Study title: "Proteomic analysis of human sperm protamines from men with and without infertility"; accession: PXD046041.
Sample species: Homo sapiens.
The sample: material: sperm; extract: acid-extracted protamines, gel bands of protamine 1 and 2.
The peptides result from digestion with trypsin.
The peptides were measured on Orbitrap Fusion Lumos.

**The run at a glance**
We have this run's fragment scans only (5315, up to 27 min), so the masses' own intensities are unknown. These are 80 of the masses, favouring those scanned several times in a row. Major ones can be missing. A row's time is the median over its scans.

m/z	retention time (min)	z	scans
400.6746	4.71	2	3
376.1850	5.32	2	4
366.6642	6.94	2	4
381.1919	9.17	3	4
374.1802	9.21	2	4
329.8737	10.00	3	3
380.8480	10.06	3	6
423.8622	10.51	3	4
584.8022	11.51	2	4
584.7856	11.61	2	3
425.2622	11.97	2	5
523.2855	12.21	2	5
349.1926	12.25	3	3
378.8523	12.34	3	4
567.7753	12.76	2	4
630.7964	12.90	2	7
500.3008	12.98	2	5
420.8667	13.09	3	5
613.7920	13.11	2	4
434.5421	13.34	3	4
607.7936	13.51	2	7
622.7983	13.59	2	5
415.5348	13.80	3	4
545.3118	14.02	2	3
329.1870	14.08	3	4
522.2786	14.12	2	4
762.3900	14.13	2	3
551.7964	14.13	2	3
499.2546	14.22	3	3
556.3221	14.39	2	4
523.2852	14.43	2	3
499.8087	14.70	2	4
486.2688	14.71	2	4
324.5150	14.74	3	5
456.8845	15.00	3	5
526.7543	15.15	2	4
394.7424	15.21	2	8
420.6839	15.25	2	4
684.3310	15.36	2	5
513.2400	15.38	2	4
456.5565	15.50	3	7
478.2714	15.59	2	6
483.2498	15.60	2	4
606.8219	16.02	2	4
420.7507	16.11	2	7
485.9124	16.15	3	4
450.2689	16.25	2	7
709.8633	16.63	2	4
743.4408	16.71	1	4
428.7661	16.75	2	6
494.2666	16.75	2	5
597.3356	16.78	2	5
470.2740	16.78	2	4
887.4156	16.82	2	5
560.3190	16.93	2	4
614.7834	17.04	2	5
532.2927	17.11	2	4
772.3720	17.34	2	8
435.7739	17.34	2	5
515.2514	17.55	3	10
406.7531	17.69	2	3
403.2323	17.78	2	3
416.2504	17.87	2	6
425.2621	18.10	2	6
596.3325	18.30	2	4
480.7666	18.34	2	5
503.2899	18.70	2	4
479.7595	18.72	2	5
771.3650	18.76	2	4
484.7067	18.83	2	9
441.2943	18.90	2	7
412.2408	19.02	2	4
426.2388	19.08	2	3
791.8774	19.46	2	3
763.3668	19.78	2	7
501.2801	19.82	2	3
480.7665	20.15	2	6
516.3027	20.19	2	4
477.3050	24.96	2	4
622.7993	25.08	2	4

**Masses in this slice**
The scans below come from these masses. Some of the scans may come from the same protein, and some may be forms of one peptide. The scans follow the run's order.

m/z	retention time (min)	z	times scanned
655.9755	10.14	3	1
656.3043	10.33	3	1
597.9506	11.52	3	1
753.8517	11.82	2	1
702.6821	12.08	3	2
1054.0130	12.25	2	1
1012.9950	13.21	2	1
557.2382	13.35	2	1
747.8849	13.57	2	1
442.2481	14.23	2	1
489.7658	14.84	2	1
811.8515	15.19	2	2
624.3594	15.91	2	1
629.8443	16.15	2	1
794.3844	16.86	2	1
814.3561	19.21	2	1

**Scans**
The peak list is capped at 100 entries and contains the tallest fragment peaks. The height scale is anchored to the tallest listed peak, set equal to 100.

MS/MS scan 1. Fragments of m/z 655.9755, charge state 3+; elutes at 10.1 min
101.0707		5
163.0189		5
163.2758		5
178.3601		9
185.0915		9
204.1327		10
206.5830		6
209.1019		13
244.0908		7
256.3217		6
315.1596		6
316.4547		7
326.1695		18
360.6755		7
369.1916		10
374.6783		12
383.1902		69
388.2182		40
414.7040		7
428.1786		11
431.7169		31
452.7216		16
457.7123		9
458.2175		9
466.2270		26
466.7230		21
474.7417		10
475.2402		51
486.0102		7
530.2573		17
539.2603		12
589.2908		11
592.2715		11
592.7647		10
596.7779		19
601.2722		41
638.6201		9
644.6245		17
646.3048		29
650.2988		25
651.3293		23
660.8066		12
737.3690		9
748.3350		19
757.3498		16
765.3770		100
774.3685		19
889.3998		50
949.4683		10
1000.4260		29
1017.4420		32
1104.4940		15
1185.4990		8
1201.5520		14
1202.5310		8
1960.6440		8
Best match: AHRGTQNPSQDQGNSPSGK [0.99]
Peak assignments: 101.0707 imm(Q), 185.0915 internal PS, 204.1327 y2, 209.1019 b2, 244.0908 internal QD, 326.1695 b6 2+, 374.6783 b7-NH3 2+, 383.1902 b7 2+, 388.2182 y4, 428.1786 internal PSQD, 431.7169 b8 2+, 458.2175 y5-NH3, 466.2270 b9-H2O 2+, 466.7230 b9-NH3 2+, 475.2402 b9 2+, 530.2573 b10-H2O 2+, 539.2603 b10 2+, 589.2908 y6, 592.2715 y12-H2O 2+, 592.7647 y12-NH3 2+, 596.7779 b11 2+, 601.2722 y12 2+, 646.3048 y7, 650.2988 parent-NH3 3+, 651.3293 b6, 660.8066 b12 2+, 748.3350 b7-NH3, 757.3498 y8-NH3, 765.3770 b7, 774.3685 y8, 889.3998 y9, 949.4683 b9, 1000.4260 y10-NH3, 1017.4420 y10, 1104.4940 y11, 1201.5520 y12

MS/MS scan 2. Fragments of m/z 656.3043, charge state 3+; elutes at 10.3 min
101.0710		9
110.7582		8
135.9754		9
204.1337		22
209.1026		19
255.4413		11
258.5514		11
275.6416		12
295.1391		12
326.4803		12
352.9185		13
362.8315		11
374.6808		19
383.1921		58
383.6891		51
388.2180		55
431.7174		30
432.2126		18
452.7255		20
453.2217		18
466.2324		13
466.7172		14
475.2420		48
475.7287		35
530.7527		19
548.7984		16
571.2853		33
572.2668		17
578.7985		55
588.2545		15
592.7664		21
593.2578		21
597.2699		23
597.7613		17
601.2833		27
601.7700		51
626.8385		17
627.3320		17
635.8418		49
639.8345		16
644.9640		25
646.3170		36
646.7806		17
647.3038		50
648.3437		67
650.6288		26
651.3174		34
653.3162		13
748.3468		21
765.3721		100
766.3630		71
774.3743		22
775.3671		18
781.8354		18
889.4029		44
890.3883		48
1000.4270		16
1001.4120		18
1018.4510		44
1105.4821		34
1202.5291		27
Against scan 1, the neutral mass is about 0.99 Da heavier. Shared peaks include scan 1's b7, b7 2+, b8 2+, y2, y4, y7, y8 and y9. Shifted by that mass, divided by the ion's charge: that scan's b11 2+ to 597.2699, y10 to 1018.4510, y11 to 1105.4821, y12 to 1202.5291, y12 2+ to 601.7700.
Best match: AHRGTQNPSQ(+0.98)DQGNSPSGK [0.80]
Peak assignments: 101.0710 imm(Q), 204.1337 y2, 209.1026 b2, 374.6808 b7-NH3 2+, 383.1921 b7 2+, 388.2180 y4, 431.7174 b8 2+, 466.2324 b9-H2O 2+, 466.7172 b9-NH3 2+, 475.2420 y5, 530.7527 b10-H2O 2+, 571.2853 y6-H2O, 572.2668 y6-NH3, 588.2545 b11-H2O 2+, 592.7664 y12-H2O 2+, 593.2578 y12-NH3 2+, 597.2699 b11 2+, 601.7700 y12 2+, 646.3170 y7, 650.6288 parent-NH3 3+, 748.3468 b7-NH3, 765.3721 b7, 774.3743 y8, 781.8354 b15-NH3 2+, 889.4029 y9, 1000.4270 y10-H2O, 1001.4120 y10-NH3, 1018.4510 y10, 1105.4821 y11, 1202.5291 y12

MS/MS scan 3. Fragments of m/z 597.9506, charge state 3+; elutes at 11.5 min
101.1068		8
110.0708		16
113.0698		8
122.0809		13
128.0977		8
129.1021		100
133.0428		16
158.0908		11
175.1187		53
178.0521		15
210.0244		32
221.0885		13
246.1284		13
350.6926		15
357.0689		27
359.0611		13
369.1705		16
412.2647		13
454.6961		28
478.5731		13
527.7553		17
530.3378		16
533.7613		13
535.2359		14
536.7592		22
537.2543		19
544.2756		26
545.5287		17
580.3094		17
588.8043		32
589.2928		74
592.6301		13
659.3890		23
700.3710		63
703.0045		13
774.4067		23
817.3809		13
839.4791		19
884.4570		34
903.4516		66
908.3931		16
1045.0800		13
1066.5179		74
Best match: C(+57.02)LHHSIC(+57.02)PSPGNKER [0.60]
Peak assignments: 101.1068 imm(K), 110.0708 imm(H), 133.0428 a1, 158.0908 y1-NH3, 175.1187 y1, 246.1284 a2, 350.6926 y6 2+, 454.6961 b7 2+, 700.3710 y6, 884.4570 y8, 908.3931 b7

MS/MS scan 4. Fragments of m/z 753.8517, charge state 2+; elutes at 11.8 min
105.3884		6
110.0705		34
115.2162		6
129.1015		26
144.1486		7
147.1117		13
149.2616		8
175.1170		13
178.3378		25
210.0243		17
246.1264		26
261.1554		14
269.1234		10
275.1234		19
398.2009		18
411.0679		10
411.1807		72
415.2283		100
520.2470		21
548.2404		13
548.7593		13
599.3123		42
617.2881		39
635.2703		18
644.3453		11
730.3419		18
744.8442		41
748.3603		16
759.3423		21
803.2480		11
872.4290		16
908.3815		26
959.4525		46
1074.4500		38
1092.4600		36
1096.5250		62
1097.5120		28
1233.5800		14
Best match: C(+57.02)LHHSIC(+57.02)PSPGNK [0.99]
Peak assignments: 110.0705 imm(H), 129.1015 y1-H2O, 147.1117 y1, 246.1264 a2, 261.1554 y2, 269.1234 internal PGN, 275.1234 internal HH, 398.2009 y4-NH3, 411.1807 b3, 415.2283 y4, 548.2404 b4, 548.7593 y10 2+, 599.3123 y6, 617.2881 y11 2+, 635.2703 b5, 730.3419 b6-H2O, 744.8442 parent-H2O 2+, 748.3603 b6, 759.3423 y7, 872.4290 y8, 908.3815 b7, 959.4525 y9, 1074.4500 b9-H2O, 1092.4600 b9, 1096.5250 y10, 1233.5800 y11

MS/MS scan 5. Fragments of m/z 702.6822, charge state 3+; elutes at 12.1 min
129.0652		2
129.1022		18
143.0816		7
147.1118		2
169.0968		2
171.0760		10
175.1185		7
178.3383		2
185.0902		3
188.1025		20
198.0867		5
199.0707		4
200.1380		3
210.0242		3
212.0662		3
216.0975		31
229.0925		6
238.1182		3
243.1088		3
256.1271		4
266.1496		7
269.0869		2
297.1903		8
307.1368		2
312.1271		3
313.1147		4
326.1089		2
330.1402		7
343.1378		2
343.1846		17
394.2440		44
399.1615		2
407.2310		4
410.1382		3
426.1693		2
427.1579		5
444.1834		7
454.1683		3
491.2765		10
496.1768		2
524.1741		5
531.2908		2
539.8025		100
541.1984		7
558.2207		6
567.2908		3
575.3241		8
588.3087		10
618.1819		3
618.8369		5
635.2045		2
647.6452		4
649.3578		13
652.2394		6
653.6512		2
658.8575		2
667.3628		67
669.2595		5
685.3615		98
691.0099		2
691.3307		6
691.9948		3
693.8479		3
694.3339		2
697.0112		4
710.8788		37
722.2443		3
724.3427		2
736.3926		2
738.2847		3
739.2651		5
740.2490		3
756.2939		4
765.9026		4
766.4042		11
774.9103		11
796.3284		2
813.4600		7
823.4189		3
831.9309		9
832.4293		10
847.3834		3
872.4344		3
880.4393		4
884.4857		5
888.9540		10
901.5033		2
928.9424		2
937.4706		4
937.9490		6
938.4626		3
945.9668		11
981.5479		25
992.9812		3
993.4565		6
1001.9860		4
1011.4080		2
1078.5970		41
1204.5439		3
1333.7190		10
Best match: NTNNNQSPSAPPAKPPSTQR [0.99]
Peak assignments: 169.0968 internal AP, 175.1185 y1, 185.0902 internal SP, 188.1025 a2, 198.0867 b2-H2O, 199.0707 b2-NH3, 200.1380 internal AK, 216.0975 b2, 229.0925 internal NN, 238.1182 internal PSA-H2O, 243.1088 internal NQ, 256.1271 internal PSA, 266.1496 internal APP, 297.1903 internal PAK, 312.1271 b3-H2O, 313.1147 b3-NH3, 330.1402 b3, 343.1378 internal NNN, 343.1846 y6 2+, 394.2440 internal PPAK, 407.2310 y7 2+, 426.1693 b4-H2O, 427.1579 b4-NH3, 444.1834 b4, 491.2765 y9 2+, 531.2908 y10-NH3 2+, 539.8025 y10 2+, 541.1984 b5-NH3, 558.2207 b5, 575.3241 y11 2+, 588.3087 y5, 618.8369 y12 2+, 667.3628 y13 2+, 669.2595 b6-NH3, 685.3615 y6, 697.0112 parent-NH3 3+, 710.8788 y14 2+, 756.2939 b7-NH3, 765.9026 y15-H2O 2+, 774.9103 y15 2+, 813.4600 y7, 823.4189 y16-NH3 2+, 831.9309 y16 2+, 832.4293 y16 2+ iso1, 880.4393 y17-NH3 2+, 884.4857 y8, 888.9540 y17 2+, 945.9668 y18 2+, 981.5479 y9, 1011.4080 b10-NH3, 1078.5970 y10, 1333.7190 y13

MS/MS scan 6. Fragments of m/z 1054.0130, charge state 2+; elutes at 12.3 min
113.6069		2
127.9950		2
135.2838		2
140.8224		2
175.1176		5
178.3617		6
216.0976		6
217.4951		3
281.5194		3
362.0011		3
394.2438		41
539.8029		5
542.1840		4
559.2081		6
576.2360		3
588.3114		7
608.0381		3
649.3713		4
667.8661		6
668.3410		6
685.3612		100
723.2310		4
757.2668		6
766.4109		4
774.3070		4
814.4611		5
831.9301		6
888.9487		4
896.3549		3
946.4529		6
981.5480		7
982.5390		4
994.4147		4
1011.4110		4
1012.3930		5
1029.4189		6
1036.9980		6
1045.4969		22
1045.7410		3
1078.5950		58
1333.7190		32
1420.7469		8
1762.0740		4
Against scan 5, the neutral mass is about 0.99 Da heavier. Shared peaks include scan 5's y5, y6, y9, y10, y10 2+, y13, y16 2+ and y17 2+. Moved by the same mass, divided by the ion's charge: that scan's b5 to 559.2081, y18 2+ to 946.4529.
Best match: NTN(+0.98)NNQSPSAPPAKPPSTQR [0.90]; alternatively NTNN(+0.98)NQSPSAPPAKPPSTQR [0.05]
The site of the modification is ambiguous.
Peak assignments, taking the likeliest candidate: 175.1176 y1, 216.0976 b2, 394.2438 internal PPAK, 539.8029 y10 2+, 542.1840 b5-NH3, 559.2081 b5, 588.3114 y5, 668.3410 y6-NH3, 685.3612 y6, 757.2668 b7-NH3, 774.3070 b7, 831.9301 y16 2+, 888.9487 y17 2+, 946.4529 y18 2+, 981.5480 y9, 1011.4110 b10-H2O, 1012.3930 b10-NH3, 1029.4189 b10, 1045.4969 parent-NH3 2+, 1078.5950 y10, 1333.7190 y13, 1420.7469 y14

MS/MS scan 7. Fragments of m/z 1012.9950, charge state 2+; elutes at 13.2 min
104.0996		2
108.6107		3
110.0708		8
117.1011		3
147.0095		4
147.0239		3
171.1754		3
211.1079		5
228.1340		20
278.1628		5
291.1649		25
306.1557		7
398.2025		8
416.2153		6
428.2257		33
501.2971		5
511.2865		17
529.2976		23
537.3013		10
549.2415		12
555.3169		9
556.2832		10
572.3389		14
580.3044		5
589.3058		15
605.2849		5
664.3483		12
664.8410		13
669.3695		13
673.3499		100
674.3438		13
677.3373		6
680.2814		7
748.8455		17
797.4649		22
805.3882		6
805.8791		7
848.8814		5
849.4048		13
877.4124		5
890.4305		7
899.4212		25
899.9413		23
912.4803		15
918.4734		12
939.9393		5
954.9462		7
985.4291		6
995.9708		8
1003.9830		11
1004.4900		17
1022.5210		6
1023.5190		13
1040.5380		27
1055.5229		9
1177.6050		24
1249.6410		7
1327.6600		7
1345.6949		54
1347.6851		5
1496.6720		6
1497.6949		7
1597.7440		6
Best match: VQTSLC(+47.98)PAHQDKLQHGSK [0.90]
Peak assignments: 110.0708 imm(H), 211.1079 b2-NH3, 228.1340 b2, 291.1649 y3, 306.1557 internal PAH, 398.2025 b4-H2O, 416.2153 b4, 428.2257 y4, 511.2865 b5-H2O, 529.2976 b5, 549.2415 internal PAHQD, 556.2832 y5, 580.3044 y10-H2O 2+, 589.3058 y10 2+, 664.3483 y12-H2O 2+, 664.8410 y12-NH3 2+, 669.3695 y6, 673.3499 y12 2+, 677.3373 internal PAHQDK, 680.2814 b6, 748.8455 y13 2+, 797.4649 y7, 805.3882 y14 2+, 890.4305 y16-H2O 2+, 899.4212 y16 2+, 912.4803 y8, 939.9393 b17 2+, 954.9462 y17-NH3 2+, 985.4291 b9, 1003.9830 parent-H2O 2+, 1004.4900 parent-NH3 2+, 1022.5210 y9-H2O, 1023.5190 y9-NH3, 1040.5380 y9, 1177.6050 y10, 1327.6600 y12-H2O, 1345.6949 y12, 1496.6720 y13, 1597.7440 b14

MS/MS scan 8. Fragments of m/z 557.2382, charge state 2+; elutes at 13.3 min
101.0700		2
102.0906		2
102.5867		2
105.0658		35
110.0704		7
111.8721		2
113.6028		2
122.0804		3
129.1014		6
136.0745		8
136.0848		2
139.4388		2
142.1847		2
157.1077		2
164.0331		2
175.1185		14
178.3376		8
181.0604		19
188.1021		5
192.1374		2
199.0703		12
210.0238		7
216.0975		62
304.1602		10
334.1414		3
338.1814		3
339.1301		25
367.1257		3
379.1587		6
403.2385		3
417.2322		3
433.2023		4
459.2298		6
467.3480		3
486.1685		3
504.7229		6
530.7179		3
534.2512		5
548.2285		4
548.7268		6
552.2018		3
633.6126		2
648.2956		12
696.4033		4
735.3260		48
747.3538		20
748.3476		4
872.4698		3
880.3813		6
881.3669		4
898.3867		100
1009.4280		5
Best match: SQYSNTEER [0.90]
Peak assignments: 101.0700 imm(Q), 136.0745 imm(Y), 157.1077 y1-H2O, 175.1185 y1, 188.1021 a2, 199.0703 b2-NH3, 216.0975 b2, 304.1602 y2, 379.1587 b3, 433.2023 y3, 504.7229 y8-H2O 2+, 534.2512 y4, 548.7268 parent-NH3 2+, 648.2956 y5, 735.3260 y6, 880.3813 y7-H2O, 881.3669 y7-NH3, 898.3867 y7, 1009.4280 y8-NH3

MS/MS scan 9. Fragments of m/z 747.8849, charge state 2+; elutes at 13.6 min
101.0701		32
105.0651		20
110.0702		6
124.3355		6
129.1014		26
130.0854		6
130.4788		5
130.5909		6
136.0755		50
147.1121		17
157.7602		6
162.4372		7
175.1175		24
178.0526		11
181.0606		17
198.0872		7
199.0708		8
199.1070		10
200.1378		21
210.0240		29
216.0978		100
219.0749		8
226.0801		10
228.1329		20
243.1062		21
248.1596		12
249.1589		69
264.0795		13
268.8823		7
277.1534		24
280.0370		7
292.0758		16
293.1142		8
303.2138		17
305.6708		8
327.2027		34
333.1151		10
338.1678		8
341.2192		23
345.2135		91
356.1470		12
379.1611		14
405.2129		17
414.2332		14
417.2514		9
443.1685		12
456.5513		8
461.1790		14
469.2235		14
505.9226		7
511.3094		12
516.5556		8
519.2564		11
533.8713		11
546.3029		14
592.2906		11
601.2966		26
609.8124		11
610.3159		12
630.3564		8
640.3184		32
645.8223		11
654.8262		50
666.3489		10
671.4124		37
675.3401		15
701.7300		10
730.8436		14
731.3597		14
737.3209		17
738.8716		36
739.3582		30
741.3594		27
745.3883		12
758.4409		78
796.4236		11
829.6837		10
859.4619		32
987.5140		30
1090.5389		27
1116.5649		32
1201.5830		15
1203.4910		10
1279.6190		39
Best match: YLQNW(+31.99)SPTKPTK [0.90]
Peak assignments: 101.0701 imm(Q), 129.1014 y1-H2O, 130.0854 y1-NH3, 136.0755 imm(Y), 147.1121 y1, 248.1596 y2, 249.1589 a2, 277.1534 b2, 327.2027 y3-H2O, 345.2135 y3, 405.2129 b3, 414.2332 internal SPTK, 461.1790 internal QNW(+31.99), 519.2564 b4, 601.2966 y10-NH3 2+, 609.8124 y10 2+, 610.3159 y10 2+ iso1, 666.3489 y11 2+, 671.4124 y6, 737.3209 b5, 738.8716 parent-H2O 2+, 739.3582 parent-NH3 2+, 758.4409 y7, 1090.5389 y9, 1201.5830 y10-NH3

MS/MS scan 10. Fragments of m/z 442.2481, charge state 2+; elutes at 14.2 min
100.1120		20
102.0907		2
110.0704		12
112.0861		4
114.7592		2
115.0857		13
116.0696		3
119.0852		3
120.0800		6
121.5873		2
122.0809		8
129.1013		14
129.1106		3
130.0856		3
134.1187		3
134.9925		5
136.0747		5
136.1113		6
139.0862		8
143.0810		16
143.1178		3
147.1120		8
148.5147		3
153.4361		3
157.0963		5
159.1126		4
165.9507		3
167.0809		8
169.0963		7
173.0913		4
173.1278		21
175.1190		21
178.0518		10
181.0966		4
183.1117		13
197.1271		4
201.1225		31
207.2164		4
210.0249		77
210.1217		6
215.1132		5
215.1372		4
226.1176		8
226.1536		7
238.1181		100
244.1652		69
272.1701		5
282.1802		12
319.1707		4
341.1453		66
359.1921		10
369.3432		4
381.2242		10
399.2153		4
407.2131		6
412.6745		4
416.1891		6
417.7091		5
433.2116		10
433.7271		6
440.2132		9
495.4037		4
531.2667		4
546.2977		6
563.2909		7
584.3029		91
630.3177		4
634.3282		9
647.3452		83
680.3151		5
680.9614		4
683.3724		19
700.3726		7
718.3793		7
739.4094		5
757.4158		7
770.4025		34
Best match: ISVPQDPK [0.98]
Peak assignments: 129.1013 y1-H2O, 130.0856 y1-NH3, 147.1120 y1, 173.1278 a2, 183.1117 b2-H2O, 201.1225 b2, 226.1536 y2-H2O, 244.1652 y2, 282.1802 b3-H2O, 341.1453 internal PQD, 359.1921 y3, 440.2132 internal VPQD, 584.3029 y5, 683.3724 y6, 770.4025 y7

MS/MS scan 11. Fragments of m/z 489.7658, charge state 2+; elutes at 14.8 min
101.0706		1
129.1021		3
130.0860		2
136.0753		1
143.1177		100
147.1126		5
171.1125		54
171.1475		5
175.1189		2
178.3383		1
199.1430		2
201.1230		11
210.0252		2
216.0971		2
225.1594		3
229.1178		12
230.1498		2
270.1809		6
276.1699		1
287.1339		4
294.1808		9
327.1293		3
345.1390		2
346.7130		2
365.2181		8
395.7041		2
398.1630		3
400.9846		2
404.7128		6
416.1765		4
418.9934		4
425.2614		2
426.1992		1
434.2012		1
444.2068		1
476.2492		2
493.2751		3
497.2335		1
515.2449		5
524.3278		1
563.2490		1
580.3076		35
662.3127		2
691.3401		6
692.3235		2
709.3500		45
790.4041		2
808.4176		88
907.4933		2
Best match: AVVESQAFK [0.99]
Peak assignments: 101.0706 imm(Q), 129.1021 y1-H2O, 130.0860 y1-NH3, 143.1177 a2, 147.1126 y1, 171.1125 b2, 171.1475 internal VV-CO, 199.1430 internal VV, 201.1230 internal VE-CO, 216.0971 internal SQ, 229.1178 internal VE, 270.1809 b3, 276.1699 y2-H2O, 287.1339 internal SQA, 294.1808 y2, 327.1293 internal ESQ-H2O, 345.1390 internal ESQ, 365.2181 y3, 395.7041 y7-H2O 2+, 404.7128 y7 2+, 416.1765 internal ESQA, 434.2012 internal SQAF, 444.2068 internal VESQ, 476.2492 y4-NH3, 493.2751 y4, 580.3076 y5, 691.3401 y6-H2O, 692.3235 y6-NH3, 709.3500 y6, 790.4041 y7-H2O, 808.4176 y7, 907.4933 y8

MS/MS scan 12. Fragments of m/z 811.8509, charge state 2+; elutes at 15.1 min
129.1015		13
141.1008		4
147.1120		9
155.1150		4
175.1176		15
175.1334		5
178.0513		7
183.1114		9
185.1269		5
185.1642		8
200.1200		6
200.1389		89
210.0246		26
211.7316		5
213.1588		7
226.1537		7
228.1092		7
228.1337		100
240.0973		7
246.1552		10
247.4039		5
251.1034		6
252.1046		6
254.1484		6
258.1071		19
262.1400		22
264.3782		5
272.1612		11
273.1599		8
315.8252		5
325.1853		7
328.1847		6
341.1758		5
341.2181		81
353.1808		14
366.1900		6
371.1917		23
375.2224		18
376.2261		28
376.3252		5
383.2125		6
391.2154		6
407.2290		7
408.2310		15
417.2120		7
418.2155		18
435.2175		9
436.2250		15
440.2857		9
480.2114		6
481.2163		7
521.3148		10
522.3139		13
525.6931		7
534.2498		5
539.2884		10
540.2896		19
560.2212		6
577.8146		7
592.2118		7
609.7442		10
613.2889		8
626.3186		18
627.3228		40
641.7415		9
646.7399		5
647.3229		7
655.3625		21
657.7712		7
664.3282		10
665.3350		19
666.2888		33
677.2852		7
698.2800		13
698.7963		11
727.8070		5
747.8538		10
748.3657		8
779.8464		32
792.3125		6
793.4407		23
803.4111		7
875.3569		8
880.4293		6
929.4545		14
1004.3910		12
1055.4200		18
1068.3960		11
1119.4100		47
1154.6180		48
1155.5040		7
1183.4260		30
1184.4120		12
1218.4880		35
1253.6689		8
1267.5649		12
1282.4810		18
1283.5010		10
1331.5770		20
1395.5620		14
Best match: NILVDEM(+15.99)DM(+31.99)MHAR [0.45]; alternatively NILVDEM(+15.99)DMM(+31.99)HAR [0.45]
The site of the modification is ambiguous.
Peak assignments, taking the likeliest candidate: 175.1176 y1, 200.1389 a2, 228.1337 b2, 246.1552 y2, 328.1847 internal LVD, 341.2181 b3, 366.1900 y3-NH3, 383.2125 y3, 440.2857 b4, 525.6931 y8-H2O 2+, 592.2118 y9 2+, 609.7442 y10-CH4SO 2+, 641.7415 y10 2+, 666.2888 y11-CH4SO 2+, 677.2852 y5, 698.2800 y11 2+, 779.8464 parent-CH4SO 2+, 792.3125 y6, 1004.3910 y8-CH4SO, 1068.3960 y8, 1119.4100 y9-CH4SO, 1183.4260 y9, 1218.4880 y10-CH4SO, 1282.4810 y10, 1331.5770 y11-CH4SO, 1395.5620 y11

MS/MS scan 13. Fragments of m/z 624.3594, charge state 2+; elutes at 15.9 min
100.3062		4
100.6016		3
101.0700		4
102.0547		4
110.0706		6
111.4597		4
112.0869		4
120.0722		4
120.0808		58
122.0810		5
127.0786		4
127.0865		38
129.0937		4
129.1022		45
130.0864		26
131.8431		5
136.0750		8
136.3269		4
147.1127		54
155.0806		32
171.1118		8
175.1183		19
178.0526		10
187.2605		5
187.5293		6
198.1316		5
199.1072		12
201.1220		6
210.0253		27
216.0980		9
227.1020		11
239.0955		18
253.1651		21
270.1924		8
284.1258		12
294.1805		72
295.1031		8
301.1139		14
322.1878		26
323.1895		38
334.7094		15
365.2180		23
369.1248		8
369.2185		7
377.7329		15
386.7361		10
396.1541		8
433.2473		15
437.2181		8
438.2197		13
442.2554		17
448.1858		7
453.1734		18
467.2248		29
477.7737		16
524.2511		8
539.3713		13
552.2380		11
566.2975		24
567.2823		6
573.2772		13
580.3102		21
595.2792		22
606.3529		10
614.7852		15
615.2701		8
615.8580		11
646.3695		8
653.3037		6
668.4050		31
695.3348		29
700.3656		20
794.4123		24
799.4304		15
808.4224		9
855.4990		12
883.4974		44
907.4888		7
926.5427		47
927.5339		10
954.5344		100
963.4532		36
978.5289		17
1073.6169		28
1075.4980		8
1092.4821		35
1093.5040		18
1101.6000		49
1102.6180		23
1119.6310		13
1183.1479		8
Relative to scan 11, this peptide measures about 269.19 Da heavier. The peaks in common include scan 11's y1, y2, y3, y5, y7 and y8. Moved by the same mass: that scan's b3 to 539.3713 (b5 here), y6 to 978.5289 (y9 here).
Best match: LRAVVESQAFK [0.99]
Peak assignments: 101.0700 imm(Q), 102.0547 imm(E), 112.0869 imm(R-NH3), 120.0808 imm(F), 129.1022 y1-H2O, 130.0864 y1-NH3, 147.1127 y1, 253.1651 b2-NH3, 270.1924 b2, 294.1805 y2, 334.7094 b6 2+, 365.2180 y3, 369.2185 b7-H2O 2+, 433.2473 b8-H2O 2+, 442.2554 b8 2+, 477.7737 b9 2+, 539.3713 b5, 580.3102 y5, 668.4050 b6, 808.4224 y7, 855.4990 a8, 883.4974 b8, 907.4888 y8, 926.5427 a9, 954.5344 b9, 978.5289 y9, 1073.6169 a10, 1101.6000 b10

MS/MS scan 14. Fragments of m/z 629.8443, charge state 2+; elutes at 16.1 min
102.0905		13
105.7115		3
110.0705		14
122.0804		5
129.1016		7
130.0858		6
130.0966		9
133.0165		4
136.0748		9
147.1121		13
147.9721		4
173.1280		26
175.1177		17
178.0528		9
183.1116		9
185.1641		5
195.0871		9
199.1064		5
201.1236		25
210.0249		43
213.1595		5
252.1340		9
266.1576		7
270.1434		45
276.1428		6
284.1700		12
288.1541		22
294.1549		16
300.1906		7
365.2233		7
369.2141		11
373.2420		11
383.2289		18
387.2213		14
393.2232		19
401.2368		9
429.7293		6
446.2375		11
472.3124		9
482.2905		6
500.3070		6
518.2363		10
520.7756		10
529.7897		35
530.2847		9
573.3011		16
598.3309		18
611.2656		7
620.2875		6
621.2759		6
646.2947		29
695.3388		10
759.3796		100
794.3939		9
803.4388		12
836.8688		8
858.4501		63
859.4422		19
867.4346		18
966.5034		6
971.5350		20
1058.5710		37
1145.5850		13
Best match: LSSLVIQM(+31.99)AHK [0.90]
Peak assignments: 110.0705 imm(H), 129.1016 y1-H2O, 130.0858 y1-NH3, 147.1121 y1, 173.1280 a2, 183.1116 b2-H2O, 185.1641 internal LV-CO, 201.1236 b2, 213.1595 internal LV, 270.1434 b3-H2O, 284.1700 y2, 288.1541 b3, 300.1906 internal SLV, 373.2420 a4, 383.2289 b4-H2O, 387.2213 internal SSLV, 401.2368 b4, 429.7293 y7 2+, 472.3124 a5, 482.2905 b5-H2O, 500.3070 b5, 518.2363 y4, 520.7756 y9-H2O 2+, 529.7897 y9 2+, 573.3011 y10 2+, 646.2947 y5, 759.3796 y6, 858.4501 y7, 971.5350 y8, 1058.5710 y9, 1145.5850 y10

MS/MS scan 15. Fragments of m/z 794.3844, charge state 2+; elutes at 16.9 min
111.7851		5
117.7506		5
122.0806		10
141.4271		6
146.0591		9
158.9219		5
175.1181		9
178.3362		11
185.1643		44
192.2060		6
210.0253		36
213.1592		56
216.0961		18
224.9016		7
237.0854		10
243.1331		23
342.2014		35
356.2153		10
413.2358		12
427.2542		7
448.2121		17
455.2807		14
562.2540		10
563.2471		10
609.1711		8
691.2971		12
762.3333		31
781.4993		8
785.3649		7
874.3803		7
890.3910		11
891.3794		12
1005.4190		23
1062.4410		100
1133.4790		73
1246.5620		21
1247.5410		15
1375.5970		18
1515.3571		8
Best match: VLELAGNEAQN(+0.98)SGER [0.55]; alternatively VLELAGNEAQ(+0.98)NSGER [0.45]
The site of the modification is ambiguous.
Peak assignments, taking the likeliest candidate: 175.1181 y1, 185.1643 a2, 213.1592 b2, 243.1331 internal LE, 342.2014 b3, 356.2153 internal LEL, 427.2542 internal LELA, 448.2121 y4, 455.2807 b4, 691.2971 y6, 762.3333 y7, 891.3794 y8, 1005.4190 y9, 1062.4410 y10, 1133.4790 y11, 1246.5620 y12, 1375.5970 y13

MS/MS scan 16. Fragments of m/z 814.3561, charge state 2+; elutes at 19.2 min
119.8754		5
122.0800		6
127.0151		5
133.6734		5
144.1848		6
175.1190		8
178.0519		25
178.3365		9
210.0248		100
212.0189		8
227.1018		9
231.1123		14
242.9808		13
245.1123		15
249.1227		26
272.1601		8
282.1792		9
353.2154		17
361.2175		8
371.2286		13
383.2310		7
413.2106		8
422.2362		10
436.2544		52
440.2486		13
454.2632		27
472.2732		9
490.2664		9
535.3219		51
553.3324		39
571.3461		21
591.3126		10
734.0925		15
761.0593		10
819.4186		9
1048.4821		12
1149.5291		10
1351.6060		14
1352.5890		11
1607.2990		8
Best match: EFSDTDNDLTESVR [0.99]
Peak assignments: 175.1190 y1, 249.1227 a2, 361.2175 y3, 490.2664 y4, 591.3126 y5, 819.4186 y7, 1048.4821 y9, 1149.5291 y10, 1351.6060 y12

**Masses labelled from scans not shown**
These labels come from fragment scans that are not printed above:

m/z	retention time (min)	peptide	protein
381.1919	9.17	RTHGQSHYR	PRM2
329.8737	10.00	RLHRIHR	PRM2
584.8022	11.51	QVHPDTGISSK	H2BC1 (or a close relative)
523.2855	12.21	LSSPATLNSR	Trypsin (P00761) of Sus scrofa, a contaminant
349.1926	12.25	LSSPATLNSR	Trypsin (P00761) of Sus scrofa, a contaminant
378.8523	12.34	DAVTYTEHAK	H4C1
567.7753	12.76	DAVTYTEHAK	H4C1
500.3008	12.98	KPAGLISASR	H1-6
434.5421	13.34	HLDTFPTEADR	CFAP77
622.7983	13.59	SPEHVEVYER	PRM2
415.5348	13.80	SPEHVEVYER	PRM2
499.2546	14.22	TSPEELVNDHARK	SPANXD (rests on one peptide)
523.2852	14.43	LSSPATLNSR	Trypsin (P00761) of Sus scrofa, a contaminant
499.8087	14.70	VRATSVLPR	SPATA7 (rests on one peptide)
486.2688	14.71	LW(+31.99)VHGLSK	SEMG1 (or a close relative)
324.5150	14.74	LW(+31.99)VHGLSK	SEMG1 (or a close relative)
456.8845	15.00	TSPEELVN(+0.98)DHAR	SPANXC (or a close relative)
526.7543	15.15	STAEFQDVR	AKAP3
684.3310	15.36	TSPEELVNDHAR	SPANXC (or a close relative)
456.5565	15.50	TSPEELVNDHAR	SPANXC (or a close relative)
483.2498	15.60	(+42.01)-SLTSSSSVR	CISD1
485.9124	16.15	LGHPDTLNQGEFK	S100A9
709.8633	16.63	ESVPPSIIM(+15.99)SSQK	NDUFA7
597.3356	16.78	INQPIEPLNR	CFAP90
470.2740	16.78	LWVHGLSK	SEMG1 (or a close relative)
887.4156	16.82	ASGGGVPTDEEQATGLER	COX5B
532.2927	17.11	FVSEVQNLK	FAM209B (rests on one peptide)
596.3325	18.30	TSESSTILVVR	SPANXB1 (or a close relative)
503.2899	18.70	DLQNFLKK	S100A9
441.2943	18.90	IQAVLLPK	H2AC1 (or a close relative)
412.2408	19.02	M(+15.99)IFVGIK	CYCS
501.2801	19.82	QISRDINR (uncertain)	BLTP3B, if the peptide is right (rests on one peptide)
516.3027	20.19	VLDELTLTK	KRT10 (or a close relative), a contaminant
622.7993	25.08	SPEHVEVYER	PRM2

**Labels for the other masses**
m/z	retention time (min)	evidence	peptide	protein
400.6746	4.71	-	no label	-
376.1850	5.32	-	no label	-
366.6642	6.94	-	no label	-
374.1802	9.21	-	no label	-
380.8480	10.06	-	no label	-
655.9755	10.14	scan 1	AHRGTQNPSQDQGNSPSGK	SEMG1
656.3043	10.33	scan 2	AHRGTQNPSQ(+0.98)DQGNSPSGK (uncertain)	SEMG1, if the peptide is right
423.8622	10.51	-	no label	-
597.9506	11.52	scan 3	C(+57.02)LHHSIC(+57.02)PSPGNKER (uncertain)	AKAP4, if the peptide is right
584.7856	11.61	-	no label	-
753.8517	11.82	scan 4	C(+57.02)LHHSIC(+57.02)PSPGNK	AKAP4
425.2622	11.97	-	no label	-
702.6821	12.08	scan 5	NTNNNQSPSAPPAKPPSTQR	AKAP4
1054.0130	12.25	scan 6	NTN(+0.98)NNQSPSAPPAKPPSTQR (site uncertain)	AKAP4
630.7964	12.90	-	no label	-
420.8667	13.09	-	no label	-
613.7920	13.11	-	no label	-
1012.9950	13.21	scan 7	VQTSLC(+47.98)PAHQDKLQHGSK	SEMG1
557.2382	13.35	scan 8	SQYSNTEER	SEMG1
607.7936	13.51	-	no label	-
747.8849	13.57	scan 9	YLQNW(+31.99)SPTKPTK	CFAP126
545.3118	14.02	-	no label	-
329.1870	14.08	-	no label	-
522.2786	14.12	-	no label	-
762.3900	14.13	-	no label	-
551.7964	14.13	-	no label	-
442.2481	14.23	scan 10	ISVPQDPK	SPATA31D1
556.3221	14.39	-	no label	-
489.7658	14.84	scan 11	AVVESQAFK	IQCN
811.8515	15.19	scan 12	NILVDEM(+15.99)DM(+31.99)MHAR (site uncertain)	IQCN
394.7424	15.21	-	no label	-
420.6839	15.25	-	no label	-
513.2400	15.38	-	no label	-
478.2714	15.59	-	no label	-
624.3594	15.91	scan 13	LRAVVESQAFK	IQCN
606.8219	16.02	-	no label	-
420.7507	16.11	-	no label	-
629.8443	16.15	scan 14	LSSLVIQM(+31.99)AHK	AKAP4
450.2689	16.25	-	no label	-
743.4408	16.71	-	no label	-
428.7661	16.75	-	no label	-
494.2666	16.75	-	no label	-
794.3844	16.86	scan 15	VLELAGNEAQN(+0.98)SGER (site uncertain)	H2AB2
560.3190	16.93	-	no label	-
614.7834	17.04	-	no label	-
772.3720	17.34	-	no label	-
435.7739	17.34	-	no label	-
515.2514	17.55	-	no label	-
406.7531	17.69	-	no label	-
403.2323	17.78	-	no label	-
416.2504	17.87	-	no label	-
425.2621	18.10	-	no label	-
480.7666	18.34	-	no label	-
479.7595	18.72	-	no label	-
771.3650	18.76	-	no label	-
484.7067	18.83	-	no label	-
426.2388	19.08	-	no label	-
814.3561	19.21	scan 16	EFSDTDNDLTESVR	SPATA31D1
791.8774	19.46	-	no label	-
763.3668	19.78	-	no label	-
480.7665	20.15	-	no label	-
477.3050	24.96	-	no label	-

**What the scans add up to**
- Scans 1, 7 and 8: 3 peptides of Semenogelin-1 (SEMG1, P04279). These scans cover residues 135-153, 157-165 and 234-251 of its 462 residues. Scan 2 may belong here too.
- Scans 4, 5, 6 and 14: 3 peptides of A-kinase anchor protein 4 (AKAP4, Q5JQC9). These scans cover residues 184-203, 224-234 and 246-258 of its 854 residues. Scan 3 may belong here too.
- Scans 10 and 16: 2 peptides of Spermatogenesis-associated protein 31D1 (SPATA31D1, Q6ZQQ2). These scans cover residues 1067-1080 and 1189-1196 of its 1576 residues.
- Scans 11, 12 and 13: 3 peptides of IQ domain-containing protein N (IQCN, Q9H0B3). These scans cover residues 82-105 of its 1180 residues.